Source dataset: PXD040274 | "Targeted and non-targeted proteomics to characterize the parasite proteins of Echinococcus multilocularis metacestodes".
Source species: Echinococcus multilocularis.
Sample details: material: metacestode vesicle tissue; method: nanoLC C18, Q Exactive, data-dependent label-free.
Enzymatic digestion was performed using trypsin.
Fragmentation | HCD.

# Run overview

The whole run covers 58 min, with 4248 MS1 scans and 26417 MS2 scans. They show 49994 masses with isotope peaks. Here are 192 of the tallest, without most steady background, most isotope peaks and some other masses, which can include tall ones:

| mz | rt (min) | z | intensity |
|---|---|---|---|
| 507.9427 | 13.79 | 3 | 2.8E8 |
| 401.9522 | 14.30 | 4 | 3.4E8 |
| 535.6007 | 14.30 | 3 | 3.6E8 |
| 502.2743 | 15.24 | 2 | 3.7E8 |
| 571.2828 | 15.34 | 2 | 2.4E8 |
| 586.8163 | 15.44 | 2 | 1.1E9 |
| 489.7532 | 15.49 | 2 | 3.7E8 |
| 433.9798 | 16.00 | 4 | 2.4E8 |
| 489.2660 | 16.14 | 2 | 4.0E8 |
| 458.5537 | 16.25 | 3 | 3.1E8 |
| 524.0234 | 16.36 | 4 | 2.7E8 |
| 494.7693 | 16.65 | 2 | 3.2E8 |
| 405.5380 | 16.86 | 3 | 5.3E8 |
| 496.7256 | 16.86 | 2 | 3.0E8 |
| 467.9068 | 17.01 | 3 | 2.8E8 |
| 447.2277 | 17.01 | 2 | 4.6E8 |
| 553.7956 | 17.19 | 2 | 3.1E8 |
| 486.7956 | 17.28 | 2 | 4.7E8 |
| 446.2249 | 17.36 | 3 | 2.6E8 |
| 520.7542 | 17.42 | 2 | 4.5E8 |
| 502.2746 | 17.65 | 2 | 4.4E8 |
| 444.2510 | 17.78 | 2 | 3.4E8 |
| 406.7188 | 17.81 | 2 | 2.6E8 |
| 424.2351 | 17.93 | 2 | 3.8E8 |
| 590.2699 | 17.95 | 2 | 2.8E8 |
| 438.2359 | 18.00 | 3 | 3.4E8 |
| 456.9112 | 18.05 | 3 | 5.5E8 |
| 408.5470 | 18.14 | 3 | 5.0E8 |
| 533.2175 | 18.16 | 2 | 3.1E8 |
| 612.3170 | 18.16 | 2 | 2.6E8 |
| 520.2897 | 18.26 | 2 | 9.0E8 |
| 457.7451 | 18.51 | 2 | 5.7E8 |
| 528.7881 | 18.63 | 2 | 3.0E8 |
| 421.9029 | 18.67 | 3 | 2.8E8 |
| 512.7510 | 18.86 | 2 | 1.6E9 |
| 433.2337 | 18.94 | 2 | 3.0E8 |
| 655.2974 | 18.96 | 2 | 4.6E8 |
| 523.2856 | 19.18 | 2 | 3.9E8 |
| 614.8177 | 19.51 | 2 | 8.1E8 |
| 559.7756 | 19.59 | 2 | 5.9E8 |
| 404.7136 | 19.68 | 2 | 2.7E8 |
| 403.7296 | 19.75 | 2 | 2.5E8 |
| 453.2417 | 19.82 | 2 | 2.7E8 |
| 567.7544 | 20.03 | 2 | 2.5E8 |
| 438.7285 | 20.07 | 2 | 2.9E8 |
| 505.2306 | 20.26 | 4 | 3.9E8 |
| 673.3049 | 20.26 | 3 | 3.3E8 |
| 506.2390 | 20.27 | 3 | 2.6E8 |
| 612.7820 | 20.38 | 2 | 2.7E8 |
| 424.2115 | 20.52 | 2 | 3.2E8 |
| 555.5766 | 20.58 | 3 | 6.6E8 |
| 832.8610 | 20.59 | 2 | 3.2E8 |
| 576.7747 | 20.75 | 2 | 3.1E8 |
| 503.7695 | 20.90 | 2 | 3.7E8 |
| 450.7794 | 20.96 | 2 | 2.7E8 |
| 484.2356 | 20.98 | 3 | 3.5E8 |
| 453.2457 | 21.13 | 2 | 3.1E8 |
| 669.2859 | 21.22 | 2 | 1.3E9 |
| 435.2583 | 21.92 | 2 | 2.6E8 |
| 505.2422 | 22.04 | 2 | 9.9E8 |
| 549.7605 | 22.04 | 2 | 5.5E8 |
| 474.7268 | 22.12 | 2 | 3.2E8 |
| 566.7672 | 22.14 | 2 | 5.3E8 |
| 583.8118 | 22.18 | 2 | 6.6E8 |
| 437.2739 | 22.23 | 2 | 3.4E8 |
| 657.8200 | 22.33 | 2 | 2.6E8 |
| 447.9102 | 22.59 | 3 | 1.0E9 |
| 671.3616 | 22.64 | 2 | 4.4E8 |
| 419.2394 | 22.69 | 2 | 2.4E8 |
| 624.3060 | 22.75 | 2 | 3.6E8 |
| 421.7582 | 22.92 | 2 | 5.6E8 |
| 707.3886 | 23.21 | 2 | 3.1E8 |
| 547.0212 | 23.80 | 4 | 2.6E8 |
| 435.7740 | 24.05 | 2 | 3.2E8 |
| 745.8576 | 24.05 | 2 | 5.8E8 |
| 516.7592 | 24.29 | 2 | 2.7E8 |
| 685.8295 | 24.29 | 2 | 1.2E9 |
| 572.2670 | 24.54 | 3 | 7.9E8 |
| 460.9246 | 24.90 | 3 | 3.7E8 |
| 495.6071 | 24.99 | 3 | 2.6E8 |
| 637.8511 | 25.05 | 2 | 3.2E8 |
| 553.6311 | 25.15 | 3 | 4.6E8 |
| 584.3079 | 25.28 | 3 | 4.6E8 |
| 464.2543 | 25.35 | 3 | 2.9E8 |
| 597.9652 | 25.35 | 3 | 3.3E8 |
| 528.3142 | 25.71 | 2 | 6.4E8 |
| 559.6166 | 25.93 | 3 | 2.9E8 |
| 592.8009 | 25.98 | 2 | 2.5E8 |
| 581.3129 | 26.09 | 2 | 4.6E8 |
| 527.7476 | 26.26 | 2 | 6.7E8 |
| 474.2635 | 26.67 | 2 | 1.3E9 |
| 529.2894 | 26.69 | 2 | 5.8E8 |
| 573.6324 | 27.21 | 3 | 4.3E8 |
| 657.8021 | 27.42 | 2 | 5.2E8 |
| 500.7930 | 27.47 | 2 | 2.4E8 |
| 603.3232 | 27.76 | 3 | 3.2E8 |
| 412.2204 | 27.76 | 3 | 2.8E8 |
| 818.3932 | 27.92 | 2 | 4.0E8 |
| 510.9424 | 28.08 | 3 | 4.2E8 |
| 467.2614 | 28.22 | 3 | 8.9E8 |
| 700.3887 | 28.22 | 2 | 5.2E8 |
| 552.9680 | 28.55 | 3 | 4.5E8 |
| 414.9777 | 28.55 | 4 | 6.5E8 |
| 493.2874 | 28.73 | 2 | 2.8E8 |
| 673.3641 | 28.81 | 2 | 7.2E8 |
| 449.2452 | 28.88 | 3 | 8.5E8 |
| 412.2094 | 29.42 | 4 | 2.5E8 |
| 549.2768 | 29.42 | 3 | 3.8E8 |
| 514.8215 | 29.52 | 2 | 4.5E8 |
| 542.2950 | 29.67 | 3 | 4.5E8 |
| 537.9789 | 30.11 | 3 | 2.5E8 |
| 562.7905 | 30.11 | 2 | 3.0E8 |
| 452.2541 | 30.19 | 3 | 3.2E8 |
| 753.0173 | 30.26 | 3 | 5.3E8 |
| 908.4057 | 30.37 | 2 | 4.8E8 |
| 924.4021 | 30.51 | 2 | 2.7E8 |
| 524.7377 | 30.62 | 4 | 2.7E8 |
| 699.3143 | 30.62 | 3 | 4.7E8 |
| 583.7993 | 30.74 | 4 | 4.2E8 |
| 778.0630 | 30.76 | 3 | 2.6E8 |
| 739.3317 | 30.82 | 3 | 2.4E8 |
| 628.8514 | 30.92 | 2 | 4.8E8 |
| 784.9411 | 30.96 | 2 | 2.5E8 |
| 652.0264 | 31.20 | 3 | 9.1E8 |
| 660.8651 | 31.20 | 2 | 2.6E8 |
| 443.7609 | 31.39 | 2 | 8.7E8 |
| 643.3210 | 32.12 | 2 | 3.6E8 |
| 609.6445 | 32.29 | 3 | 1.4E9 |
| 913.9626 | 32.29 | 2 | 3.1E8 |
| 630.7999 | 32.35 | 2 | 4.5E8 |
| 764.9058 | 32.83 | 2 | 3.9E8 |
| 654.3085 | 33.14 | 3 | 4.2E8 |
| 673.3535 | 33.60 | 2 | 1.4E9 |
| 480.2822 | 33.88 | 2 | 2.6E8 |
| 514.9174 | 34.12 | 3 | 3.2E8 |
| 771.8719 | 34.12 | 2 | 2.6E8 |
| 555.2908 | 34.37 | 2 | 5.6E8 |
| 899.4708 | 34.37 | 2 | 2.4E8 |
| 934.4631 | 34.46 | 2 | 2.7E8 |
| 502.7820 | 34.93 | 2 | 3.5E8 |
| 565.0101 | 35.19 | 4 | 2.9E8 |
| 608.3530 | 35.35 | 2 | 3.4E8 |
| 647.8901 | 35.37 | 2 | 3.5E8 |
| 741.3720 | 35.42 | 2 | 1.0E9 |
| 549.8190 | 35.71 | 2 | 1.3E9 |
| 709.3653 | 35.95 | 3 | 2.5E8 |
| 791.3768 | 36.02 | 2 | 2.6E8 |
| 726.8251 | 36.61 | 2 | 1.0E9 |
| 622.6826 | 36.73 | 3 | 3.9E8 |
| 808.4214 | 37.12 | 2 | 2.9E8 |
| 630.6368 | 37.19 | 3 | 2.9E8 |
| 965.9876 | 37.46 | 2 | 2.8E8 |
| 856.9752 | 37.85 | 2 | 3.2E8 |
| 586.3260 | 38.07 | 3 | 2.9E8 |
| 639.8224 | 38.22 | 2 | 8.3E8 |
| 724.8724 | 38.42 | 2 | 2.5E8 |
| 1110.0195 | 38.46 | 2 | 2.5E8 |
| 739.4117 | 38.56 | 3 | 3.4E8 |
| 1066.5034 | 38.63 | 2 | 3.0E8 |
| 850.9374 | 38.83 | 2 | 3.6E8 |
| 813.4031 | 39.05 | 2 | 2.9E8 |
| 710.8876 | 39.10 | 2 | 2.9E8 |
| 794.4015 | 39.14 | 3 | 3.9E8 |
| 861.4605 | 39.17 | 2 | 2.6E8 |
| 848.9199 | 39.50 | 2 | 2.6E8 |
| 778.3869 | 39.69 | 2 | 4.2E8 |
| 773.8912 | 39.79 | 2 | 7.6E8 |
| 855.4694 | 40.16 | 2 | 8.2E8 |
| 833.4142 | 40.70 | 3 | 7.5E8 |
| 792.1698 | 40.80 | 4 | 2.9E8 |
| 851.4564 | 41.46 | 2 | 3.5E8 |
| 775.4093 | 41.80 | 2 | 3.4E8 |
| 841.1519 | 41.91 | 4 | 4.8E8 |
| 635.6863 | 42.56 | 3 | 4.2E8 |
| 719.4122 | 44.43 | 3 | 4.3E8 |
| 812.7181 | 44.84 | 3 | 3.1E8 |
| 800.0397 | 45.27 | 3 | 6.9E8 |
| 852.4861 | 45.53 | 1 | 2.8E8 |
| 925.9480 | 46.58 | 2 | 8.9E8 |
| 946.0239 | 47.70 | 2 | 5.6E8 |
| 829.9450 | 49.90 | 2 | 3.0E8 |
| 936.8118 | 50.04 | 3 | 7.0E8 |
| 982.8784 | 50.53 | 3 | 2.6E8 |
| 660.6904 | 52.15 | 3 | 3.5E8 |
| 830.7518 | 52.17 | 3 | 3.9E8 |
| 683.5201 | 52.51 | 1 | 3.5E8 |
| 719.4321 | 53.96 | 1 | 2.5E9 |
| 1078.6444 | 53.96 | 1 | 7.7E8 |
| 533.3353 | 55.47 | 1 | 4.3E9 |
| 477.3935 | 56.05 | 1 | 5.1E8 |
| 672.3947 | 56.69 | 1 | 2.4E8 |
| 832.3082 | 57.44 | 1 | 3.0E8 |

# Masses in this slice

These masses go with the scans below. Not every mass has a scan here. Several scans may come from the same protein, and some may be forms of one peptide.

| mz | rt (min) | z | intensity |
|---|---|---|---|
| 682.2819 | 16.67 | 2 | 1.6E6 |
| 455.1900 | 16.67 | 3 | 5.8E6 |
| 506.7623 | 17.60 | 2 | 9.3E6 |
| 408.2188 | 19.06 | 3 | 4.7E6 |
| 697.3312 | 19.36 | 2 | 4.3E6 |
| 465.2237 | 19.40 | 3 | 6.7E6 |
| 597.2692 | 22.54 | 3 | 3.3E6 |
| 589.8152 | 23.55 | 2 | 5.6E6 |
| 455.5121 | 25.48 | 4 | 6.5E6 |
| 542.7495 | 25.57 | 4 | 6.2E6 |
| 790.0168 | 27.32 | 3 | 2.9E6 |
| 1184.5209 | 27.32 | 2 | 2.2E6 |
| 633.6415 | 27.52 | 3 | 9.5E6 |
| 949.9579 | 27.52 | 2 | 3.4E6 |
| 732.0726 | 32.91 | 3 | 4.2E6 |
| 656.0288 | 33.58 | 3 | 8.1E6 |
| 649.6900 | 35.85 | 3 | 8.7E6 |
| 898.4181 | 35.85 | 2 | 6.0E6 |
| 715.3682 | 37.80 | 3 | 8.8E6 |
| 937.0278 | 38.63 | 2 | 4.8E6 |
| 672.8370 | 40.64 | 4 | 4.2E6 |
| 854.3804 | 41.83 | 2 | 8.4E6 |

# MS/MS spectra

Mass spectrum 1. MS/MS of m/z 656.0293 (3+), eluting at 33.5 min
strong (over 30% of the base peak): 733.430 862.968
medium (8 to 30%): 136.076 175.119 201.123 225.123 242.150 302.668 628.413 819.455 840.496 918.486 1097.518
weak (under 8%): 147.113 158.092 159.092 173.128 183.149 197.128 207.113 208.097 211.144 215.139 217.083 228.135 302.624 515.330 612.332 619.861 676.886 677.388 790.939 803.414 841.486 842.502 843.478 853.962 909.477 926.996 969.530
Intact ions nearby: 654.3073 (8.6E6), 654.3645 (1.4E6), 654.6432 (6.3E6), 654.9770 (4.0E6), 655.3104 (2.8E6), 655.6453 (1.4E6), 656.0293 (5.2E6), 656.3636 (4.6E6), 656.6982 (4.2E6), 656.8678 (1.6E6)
Candidate: LQSGDINLREPDIVQIR
Estimated probability: 99%
Other candidates: none
Identified fragments:
158.092 y(1)-NH3
175.119 y(1)
225.123 b(2)-NH3
228.135 int IN
242.150 b(2)
515.330 y(4)
619.861 y(10)++
628.413 y(5)
676.886 y(11)++
677.388 y(11)++ iso1
733.430 y(12)++
790.939 y(13)++
819.455 y(14)++
840.496 y(7)
853.962 y(15)-H2O++
862.968 y(15)++
918.486 y(16)-NH3++
926.996 y(16)++
969.530 y(8)

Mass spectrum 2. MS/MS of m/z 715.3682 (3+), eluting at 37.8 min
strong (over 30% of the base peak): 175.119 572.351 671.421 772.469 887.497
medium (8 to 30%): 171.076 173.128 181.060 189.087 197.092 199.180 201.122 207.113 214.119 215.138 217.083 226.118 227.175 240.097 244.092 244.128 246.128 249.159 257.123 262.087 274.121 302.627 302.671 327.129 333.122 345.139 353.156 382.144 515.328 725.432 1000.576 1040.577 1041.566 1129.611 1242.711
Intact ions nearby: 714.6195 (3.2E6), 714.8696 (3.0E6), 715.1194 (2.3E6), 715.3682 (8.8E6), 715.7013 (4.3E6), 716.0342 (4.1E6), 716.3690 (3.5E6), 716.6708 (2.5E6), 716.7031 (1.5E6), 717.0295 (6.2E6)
Candidate: TDQQGEDKLELDTVGNLLR
Estimated probability: 99%
Other candidates: none
Identified fragments:
173.128 int TV-CO
175.119 y(1)
189.087 a(2)
199.180 int LL-CO
201.122 int TV
217.083 b(2)
227.175 int LL
244.092 int DQ
244.128 int DK
257.123 int QQ
327.129 b(3)-H2O
345.139 b(3)
515.328 y(4)
572.351 y(5)
671.421 y(6)
772.469 y(7)
887.497 y(8)
1000.576 y(9)
1129.611 y(10)
1242.711 y(11)

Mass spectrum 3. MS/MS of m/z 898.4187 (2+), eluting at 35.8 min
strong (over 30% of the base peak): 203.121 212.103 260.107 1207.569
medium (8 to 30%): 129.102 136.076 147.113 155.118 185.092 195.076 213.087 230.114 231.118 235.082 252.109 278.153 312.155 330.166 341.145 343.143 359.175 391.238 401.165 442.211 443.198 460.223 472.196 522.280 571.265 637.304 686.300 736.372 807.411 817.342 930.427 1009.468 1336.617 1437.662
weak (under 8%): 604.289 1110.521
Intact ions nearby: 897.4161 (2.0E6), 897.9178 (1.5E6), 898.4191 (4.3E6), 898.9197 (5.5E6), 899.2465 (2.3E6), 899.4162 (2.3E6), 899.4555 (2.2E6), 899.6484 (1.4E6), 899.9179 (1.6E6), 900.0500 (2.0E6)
Candidate: VMQTEPTSDAVDMLMK
Estimated probability: 99%
Other candidates: none
Identified fragments:
129.102 y(1)-H2O
147.113 y(1)
203.121 a(2)
212.103 int QT-H2O
230.114 int QT
231.118 b(2)
260.107 int MQ
278.153 y(2)
359.175 b(3)
391.238 y(3)
401.165 int PTSD
442.211 b(4)-H2O
443.198 b(4)-NH3
460.223 b(4)
522.280 y(4)
604.289 y(11)++
637.304 y(5)
736.372 y(6)
807.411 y(7)
1009.468 y(9)
1110.521 y(10)
1207.569 y(11)
1336.617 y(12)
1437.662 y(13)

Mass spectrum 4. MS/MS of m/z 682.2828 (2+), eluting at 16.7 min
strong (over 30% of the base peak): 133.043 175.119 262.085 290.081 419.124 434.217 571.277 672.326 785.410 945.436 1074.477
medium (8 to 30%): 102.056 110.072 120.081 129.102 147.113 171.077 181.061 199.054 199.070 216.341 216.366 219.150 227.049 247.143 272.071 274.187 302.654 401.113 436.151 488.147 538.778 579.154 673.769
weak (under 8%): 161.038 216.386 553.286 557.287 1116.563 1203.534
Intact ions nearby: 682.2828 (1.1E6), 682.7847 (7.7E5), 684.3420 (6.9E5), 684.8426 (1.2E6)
Candidate: C(+57.02)EEC(+57.02)ITHC(+57.02)VR
Estimated probability: 99%
Other candidates: none
Identified fragments:
102.056 immonium E
110.072 immonium H
133.043 a(1)
175.119 y(1)
262.085 a(2)
272.071 b(2)-H2O
274.187 y(2)
290.081 b(2)
401.113 b(3)-H2O
419.124 b(3)
434.217 y(3)
571.277 y(4)
579.154 b(4)
672.326 y(5)
673.769 precursor-NH3++
785.410 y(6)
945.436 y(7)
1074.477 y(8)
1203.534 y(9)

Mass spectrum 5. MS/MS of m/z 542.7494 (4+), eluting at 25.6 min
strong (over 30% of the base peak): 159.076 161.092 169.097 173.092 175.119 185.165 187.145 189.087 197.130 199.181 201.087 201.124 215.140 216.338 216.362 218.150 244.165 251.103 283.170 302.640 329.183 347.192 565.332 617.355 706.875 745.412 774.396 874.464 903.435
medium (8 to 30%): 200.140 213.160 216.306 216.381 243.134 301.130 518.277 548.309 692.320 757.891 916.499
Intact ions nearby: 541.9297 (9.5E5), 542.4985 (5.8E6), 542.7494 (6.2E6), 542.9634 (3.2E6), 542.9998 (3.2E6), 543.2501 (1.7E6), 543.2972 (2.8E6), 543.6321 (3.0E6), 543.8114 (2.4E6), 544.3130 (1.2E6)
Candidate: TSAEYHQFYHEANEIEAK selected as M+1
Estimated probability: 90%
Other candidates: none
Identified fragments:
161.092 a(2)
189.087 b(2)
200.140 y(2)-H2O
201.124 y(2)-NH3
218.150 y(2)
329.183 y(3)-H2O
347.192 y(3)
774.396 y(7)
903.435 y(8)

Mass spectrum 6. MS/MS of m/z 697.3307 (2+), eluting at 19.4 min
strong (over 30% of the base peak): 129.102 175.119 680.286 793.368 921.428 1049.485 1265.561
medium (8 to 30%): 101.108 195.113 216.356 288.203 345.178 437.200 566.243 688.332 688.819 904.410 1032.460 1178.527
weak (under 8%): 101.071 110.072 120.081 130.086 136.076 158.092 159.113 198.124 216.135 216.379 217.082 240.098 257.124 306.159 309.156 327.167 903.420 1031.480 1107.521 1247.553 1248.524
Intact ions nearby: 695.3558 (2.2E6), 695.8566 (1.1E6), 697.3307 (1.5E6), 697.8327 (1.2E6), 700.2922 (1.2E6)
Candidate: KSEQQLNEMMR
Estimated probability: 99%
Other candidates: none
Identified fragments:
101.071 immonium Q
101.108 a(1)
158.092 y(1)-NH3
175.119 y(1)
198.124 b(2)-H2O
216.135 b(2)
217.082 int SE
257.124 int QQ
306.159 y(2)
327.167 b(3)-H2O
345.178 b(3)
437.200 y(3)
566.243 y(4)
680.286 y(5)
688.332 precursor-H2O++
688.819 precursor-NH3++
793.368 y(6)
903.420 y(7)-H2O
921.428 y(7)
1031.480 y(8)-H2O
1032.460 y(8)-NH3
1049.485 y(8)
1178.527 y(9)
1247.553 y(10)-H2O
1248.524 y(10)-NH3
1265.561 y(10)

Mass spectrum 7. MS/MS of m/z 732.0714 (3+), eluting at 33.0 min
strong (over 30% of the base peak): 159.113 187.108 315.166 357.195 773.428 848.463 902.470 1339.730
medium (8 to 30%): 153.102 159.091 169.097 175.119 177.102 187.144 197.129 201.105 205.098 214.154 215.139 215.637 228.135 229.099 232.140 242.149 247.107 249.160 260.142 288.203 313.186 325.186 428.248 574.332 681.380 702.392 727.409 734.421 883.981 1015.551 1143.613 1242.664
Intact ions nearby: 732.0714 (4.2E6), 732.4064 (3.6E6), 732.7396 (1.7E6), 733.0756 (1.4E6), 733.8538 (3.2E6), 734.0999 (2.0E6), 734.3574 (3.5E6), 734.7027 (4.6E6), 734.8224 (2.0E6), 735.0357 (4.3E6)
Candidate: SVQLAPMKPVQLEAQTQIGR
Estimated probability: 99%
Other candidates: none
Identified fragments:
159.113 a(2)
169.097 b(2)-H2O
175.119 y(1)
187.108 b(2)
197.129 int PV
201.105 int PM-CO
214.154 int QL-CO
228.135 int VQ
229.099 int PM
232.140 y(2)
242.149 int QL
260.142 int MK
313.186 int QLA
315.166 b(3)
325.186 int PVQ
357.195 int PMK
428.248 b(4)
574.332 y(5)
702.392 y(6)
734.421 y(13)++
773.428 y(7)
848.463 y(15)++
883.981 y(16)++
902.470 y(8)
1015.551 y(9)
1143.613 y(10)
1339.730 y(12)

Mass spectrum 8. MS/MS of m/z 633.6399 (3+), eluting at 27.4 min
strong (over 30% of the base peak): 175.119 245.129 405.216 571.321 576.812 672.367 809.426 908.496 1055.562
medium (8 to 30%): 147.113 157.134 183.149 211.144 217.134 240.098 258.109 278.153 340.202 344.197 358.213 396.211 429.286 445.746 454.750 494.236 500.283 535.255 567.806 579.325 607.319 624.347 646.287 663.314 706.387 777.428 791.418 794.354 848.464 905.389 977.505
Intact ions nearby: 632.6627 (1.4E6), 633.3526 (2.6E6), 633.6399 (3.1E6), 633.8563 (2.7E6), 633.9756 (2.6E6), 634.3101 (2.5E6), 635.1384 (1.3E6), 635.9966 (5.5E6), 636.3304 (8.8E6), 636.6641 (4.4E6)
Candidate: LQDHLVAAEQMQQEMK
Estimated probability: 99%
Other candidates: none
Identified fragments:
147.113 y(1)
278.153 y(2)
494.236 b(4)
535.255 y(4)
579.325 a(5)
607.319 b(5)
646.287 y(5)-NH3
663.314 y(5)
706.387 b(6)
777.428 b(7)
794.354 y(6)
848.464 b(8)
905.389 y(7)-NH3
977.505 b(9)

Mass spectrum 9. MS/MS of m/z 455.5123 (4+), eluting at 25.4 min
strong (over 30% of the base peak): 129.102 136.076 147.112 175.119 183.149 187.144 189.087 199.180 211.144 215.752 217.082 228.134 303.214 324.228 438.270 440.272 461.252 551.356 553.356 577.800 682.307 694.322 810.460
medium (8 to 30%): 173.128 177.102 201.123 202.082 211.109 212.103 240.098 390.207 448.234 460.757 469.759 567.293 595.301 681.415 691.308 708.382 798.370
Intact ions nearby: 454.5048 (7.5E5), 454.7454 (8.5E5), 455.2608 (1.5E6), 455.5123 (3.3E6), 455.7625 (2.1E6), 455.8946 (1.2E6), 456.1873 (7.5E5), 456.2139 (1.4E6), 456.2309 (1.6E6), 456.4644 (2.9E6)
Candidate: VQPLIISEQEQLHKR selected as M+1
Estimated probability: 99%
Other candidates: none
Identified fragments:
175.119 y(1)
211.109 b(2)-NH3
228.134 b(2)
303.214 y(2)
324.228 int PLI
438.270 b(4)
440.272 y(3)
460.757 y(7)-H2O++
461.252 y(7)-NH3++
469.759 y(7)++
551.356 b(5)
553.356 y(4)
577.800 y(9)++
681.415 y(5)
810.460 y(6)

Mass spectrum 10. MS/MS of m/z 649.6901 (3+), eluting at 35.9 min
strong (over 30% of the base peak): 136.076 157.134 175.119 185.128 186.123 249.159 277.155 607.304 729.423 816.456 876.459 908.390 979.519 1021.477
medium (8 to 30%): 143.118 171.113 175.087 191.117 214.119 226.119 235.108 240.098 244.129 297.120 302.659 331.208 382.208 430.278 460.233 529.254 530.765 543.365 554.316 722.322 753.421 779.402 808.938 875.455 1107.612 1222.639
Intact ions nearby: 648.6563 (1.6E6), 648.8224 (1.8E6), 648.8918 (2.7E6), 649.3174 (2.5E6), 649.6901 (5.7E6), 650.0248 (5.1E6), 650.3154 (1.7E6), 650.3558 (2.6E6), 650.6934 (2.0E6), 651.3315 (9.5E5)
Candidate: ALEQGIIDKYSGEIVGVR
Estimated probability: 99%
Other candidates: none
Identified fragments:
136.076 immonium Y
143.118 int GI-CO
157.134 a(2)
171.113 int GI
175.119 y(1)
185.128 b(2)
244.129 int DK
331.208 y(3)
430.278 y(4)
543.365 y(5)
554.316 y(10)++
729.423 y(7)
753.421 y(14)++
808.938 b(15)++
816.456 y(8)
979.519 y(9)
1107.612 y(10)
1222.639 y(11)

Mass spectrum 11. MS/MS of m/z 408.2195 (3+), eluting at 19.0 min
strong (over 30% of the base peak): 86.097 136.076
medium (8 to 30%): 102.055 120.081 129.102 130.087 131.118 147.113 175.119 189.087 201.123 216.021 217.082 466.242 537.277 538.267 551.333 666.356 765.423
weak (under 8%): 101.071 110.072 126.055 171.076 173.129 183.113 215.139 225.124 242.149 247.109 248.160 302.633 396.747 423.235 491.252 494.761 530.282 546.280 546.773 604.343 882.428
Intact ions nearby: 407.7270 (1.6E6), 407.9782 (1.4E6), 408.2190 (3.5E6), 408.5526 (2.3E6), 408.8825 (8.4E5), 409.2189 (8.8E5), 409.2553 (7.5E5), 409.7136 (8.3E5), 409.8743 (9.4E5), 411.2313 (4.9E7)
Candidate: LQSEVDTFRK
Estimated probability: 99%
Other candidates: none
Identified fragments:
86.097 immonium L/I
101.071 immonium Q
102.055 immonium E
120.081 immonium F
129.102 y(1)-H2O
130.087 y(1)-NH3
147.113 y(1)
189.087 int SE-CO
217.082 int SE
225.124 b(2)-NH3
242.149 b(2)
491.252 y(8)++
546.280 y(9)-H2O++
546.773 y(9)-NH3++
551.333 y(4)
666.356 y(5)
765.423 y(6)

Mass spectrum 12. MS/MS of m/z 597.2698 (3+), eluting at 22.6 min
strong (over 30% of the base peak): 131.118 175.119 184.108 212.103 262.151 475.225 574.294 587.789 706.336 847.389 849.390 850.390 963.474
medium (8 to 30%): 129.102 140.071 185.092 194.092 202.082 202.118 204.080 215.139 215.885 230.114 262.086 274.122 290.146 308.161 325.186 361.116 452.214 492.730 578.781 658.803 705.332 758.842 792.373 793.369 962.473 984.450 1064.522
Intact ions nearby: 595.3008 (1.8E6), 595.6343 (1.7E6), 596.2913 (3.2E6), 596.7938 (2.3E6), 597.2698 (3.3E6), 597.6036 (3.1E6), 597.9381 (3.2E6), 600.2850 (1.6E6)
Candidate: IC(+57.02)AEFGQHGNLEGDSR
Estimated probability: 90%
Other candidates: none
Identified fragments:
175.119 y(1)
262.151 y(2)
274.122 b(2)
361.116 int C(+57.02)AE
492.730 y(9)++
658.803 y(12)++
758.842 y(14)++
847.389 y(8)
984.450 y(9)
Probable co-eluting peptide: QTLGSMVANDR, charge 2, m/z 596.29; its peaks: b(2) 230.114, y(2) 290.146, y(4) 475.225, y(5) 574.294, y(6) 705.332, y(7) 792.373, y(8) 849.390, y(9) 962.473

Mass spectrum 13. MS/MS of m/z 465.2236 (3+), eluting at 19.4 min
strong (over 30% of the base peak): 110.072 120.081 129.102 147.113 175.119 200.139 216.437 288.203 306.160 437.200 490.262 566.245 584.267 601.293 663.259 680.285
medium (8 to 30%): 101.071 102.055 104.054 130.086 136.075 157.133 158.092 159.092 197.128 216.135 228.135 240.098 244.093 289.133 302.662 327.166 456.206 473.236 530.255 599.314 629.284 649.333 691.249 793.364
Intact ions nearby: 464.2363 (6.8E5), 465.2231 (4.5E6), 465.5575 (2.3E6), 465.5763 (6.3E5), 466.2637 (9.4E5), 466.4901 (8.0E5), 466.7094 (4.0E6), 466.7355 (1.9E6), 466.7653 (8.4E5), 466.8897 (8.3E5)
Same neutral mass as scan 6, at another charge and at about the same time. The peaks in common include that scan's b(2), y(1), y(2), y(3), y(4), y(5) and y(6).
Candidate: KSEQQLNEMMR
Estimated probability: 99%
Other candidates: none
Identified fragments:
101.071 immonium Q
102.055 immonium E
104.054 immonium M
158.092 y(1)-NH3
175.119 y(1)
200.139 int LN-CO
216.135 b(2)
228.135 int LN
244.093 int NE
289.133 y(2)-NH3
306.160 y(2)
327.166 b(3)-H2O
437.200 y(3)
456.206 b(4)-NH3
473.236 b(4)
566.245 y(4)
584.267 b(5)-NH3
601.293 b(5)
663.259 y(5)-NH3
680.285 y(5)
793.364 y(6)

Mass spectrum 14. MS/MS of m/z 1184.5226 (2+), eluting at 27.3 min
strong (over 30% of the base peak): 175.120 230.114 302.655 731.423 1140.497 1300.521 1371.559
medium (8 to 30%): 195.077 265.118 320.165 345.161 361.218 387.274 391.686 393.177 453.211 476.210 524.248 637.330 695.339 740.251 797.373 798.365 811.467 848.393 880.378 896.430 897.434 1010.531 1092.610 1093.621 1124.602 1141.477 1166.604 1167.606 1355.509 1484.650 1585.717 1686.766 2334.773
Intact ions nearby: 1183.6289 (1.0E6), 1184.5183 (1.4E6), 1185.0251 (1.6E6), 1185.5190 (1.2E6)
Candidate: TQYTSTTTIAC(+57.02)PYC(+57.02)C(+57.02)QASVR
Estimated probability: 99%
Other candidates: none
Identified fragments:
175.120 y(1)
230.114 b(2)
345.161 int IAC(+57.02)
361.218 y(3)
393.177 b(3)
476.210 b(4)-H2O
880.378 y(7)
1140.497 y(9)
1300.521 y(10)
1371.559 y(11)
1484.650 y(12)
1585.717 y(13)
1686.766 y(14)

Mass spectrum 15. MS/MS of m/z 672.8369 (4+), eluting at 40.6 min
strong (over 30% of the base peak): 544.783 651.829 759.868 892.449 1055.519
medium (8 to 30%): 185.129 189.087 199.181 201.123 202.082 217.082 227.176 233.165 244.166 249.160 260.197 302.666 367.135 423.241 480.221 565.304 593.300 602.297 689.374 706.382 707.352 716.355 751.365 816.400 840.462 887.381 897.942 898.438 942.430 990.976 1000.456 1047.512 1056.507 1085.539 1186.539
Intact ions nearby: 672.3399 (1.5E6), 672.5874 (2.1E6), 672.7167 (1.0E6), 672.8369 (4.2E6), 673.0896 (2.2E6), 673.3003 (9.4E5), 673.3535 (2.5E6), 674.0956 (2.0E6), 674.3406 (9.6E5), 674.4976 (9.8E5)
Candidate: LLNDHIADYLSEVDNERWQISR selected as M+2
Estimated probability: 99%
Other candidates: none
Identified fragments:
185.129 int IA
189.087 int SE-CO
199.181 a(2)
201.123 int LS
217.082 int SE
227.176 b(2)
367.135 int NDH
423.241 y(6)++
480.221 int LNDH
544.783 y(8)++
593.300 b(5)
602.297 y(9)++
651.829 y(10)++
689.374 y(5)
706.382 b(6)
707.352 y(11)-H2O++
716.355 y(11)++
751.365 y(12)-NH3++
759.868 y(12)++
816.400 y(13)++
892.449 b(8)
897.942 y(14)++
898.438 y(14)++ iso1
990.976 y(16)++
1047.512 y(17)++
1055.519 b(9)
1186.539 y(9)-NH3

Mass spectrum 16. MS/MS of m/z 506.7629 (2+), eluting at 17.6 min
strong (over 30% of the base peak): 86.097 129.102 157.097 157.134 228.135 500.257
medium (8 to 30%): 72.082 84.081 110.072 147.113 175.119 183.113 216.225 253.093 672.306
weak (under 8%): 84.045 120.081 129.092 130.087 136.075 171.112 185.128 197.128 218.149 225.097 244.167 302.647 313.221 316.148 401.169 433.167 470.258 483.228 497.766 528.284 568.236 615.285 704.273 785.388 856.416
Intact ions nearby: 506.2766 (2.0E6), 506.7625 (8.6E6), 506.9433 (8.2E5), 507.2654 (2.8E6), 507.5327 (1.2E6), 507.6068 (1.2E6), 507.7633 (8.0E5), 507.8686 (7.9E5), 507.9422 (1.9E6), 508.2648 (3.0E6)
Candidate: GVAIGDPNNR
Estimated probability: 99%
Other candidates: none
Identified fragments:
72.082 immonium V
86.097 immonium L/I
129.102 a(2)
157.097 b(2)
157.134 int AI-CO
171.112 int VA
175.119 y(1)
185.128 int AI
228.135 b(3)
483.228 y(4)-NH3
500.257 y(4)
615.285 y(5)
672.306 y(6)
785.388 y(7)

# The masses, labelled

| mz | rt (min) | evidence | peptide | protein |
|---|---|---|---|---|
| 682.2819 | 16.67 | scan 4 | C(+57.02)EEC(+57.02)ITHC(+57.02)VR | Expressed conserved protein (A0A068Y8B9) |
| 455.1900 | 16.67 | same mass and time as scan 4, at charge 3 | C(+57.02)EEC(+57.02)ITHC(+57.02)VR | Expressed conserved protein (A0A068Y8B9) |
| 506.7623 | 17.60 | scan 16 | GVAIGDPNNR | Expressed conserved protein (A0A068Y8B9) |
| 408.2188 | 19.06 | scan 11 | LQSEVDTFRK | Expressed conserved protein (A0A068Y8B9) |
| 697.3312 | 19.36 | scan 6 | KSEQQLNEMMR | Expressed conserved protein (A0A068Y8B9) |
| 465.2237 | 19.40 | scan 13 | KSEQQLNEMMR | Expressed conserved protein (A0A068Y8B9) |
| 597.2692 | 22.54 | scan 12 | IC(+57.02)AEFGQHGNLEGDSR | Expressed conserved protein (A0A068Y8B9) |
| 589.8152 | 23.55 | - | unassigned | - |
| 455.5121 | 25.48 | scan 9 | VQPLIISEQEQLHKR selected as M+1 | Expressed conserved protein (A0A068Y8B9) |
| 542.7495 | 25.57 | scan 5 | TSAEYHQFYHEANEIEAK selected as M+1 | Expressed conserved protein (A0A068Y8B9) |
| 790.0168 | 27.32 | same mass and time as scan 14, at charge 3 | TQYTSTTTIAC(+57.02)PYC(+57.02)C(+57.02)QASVR | Expressed conserved protein (A0A068Y8B9) |
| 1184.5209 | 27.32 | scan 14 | TQYTSTTTIAC(+57.02)PYC(+57.02)C(+57.02)QASVR | Expressed conserved protein (A0A068Y8B9) |
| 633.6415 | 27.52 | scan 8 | LQDHLVAAEQMQQEMK | Expressed conserved protein (A0A068Y8B9) |
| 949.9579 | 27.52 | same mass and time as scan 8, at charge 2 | LQDHLVAAEQMQQEMK | Expressed conserved protein (A0A068Y8B9) |
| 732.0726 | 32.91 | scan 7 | SVQLAPMKPVQLEAQTQIGR | Expressed conserved protein (A0A068Y8B9) |
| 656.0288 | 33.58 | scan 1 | LQSGDINLREPDIVQIR | Expressed conserved protein (A0A068Y8B9) |
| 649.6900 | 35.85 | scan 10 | ALEQGIIDKYSGEIVGVR | Expressed conserved protein (A0A068Y8B9) |
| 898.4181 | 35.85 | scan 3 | VMQTEPTSDAVDMLMK | Expressed conserved protein (A0A068Y8B9) |
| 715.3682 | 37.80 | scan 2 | TDQQGEDKLELDTVGNLLR | Expressed conserved protein (A0A068Y8B9) |
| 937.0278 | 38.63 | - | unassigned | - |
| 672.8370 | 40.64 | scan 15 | LLNDHIADYLSEVDNERWQISR selected as M+2 | Expressed conserved protein (A0A068Y8B9) |
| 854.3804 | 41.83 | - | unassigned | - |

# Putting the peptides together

- Scans 1, 2, 3, 4, 5, 6, 7, 8, 9, 10, 11, 12, 13, 14, 15 and 16: 15 peptides of Expressed conserved protein (EmuJ_000701500, A0A068Y8B9). These scans cover residues 150-167, 235-244, 375-384, 395-411, 417-454, 465-475, 498-512, 590-609, 2796-2805, 2821-2836, 2845-2864, 2916-2931, 2966-2984 and 3091-3108 of its 3195 residues.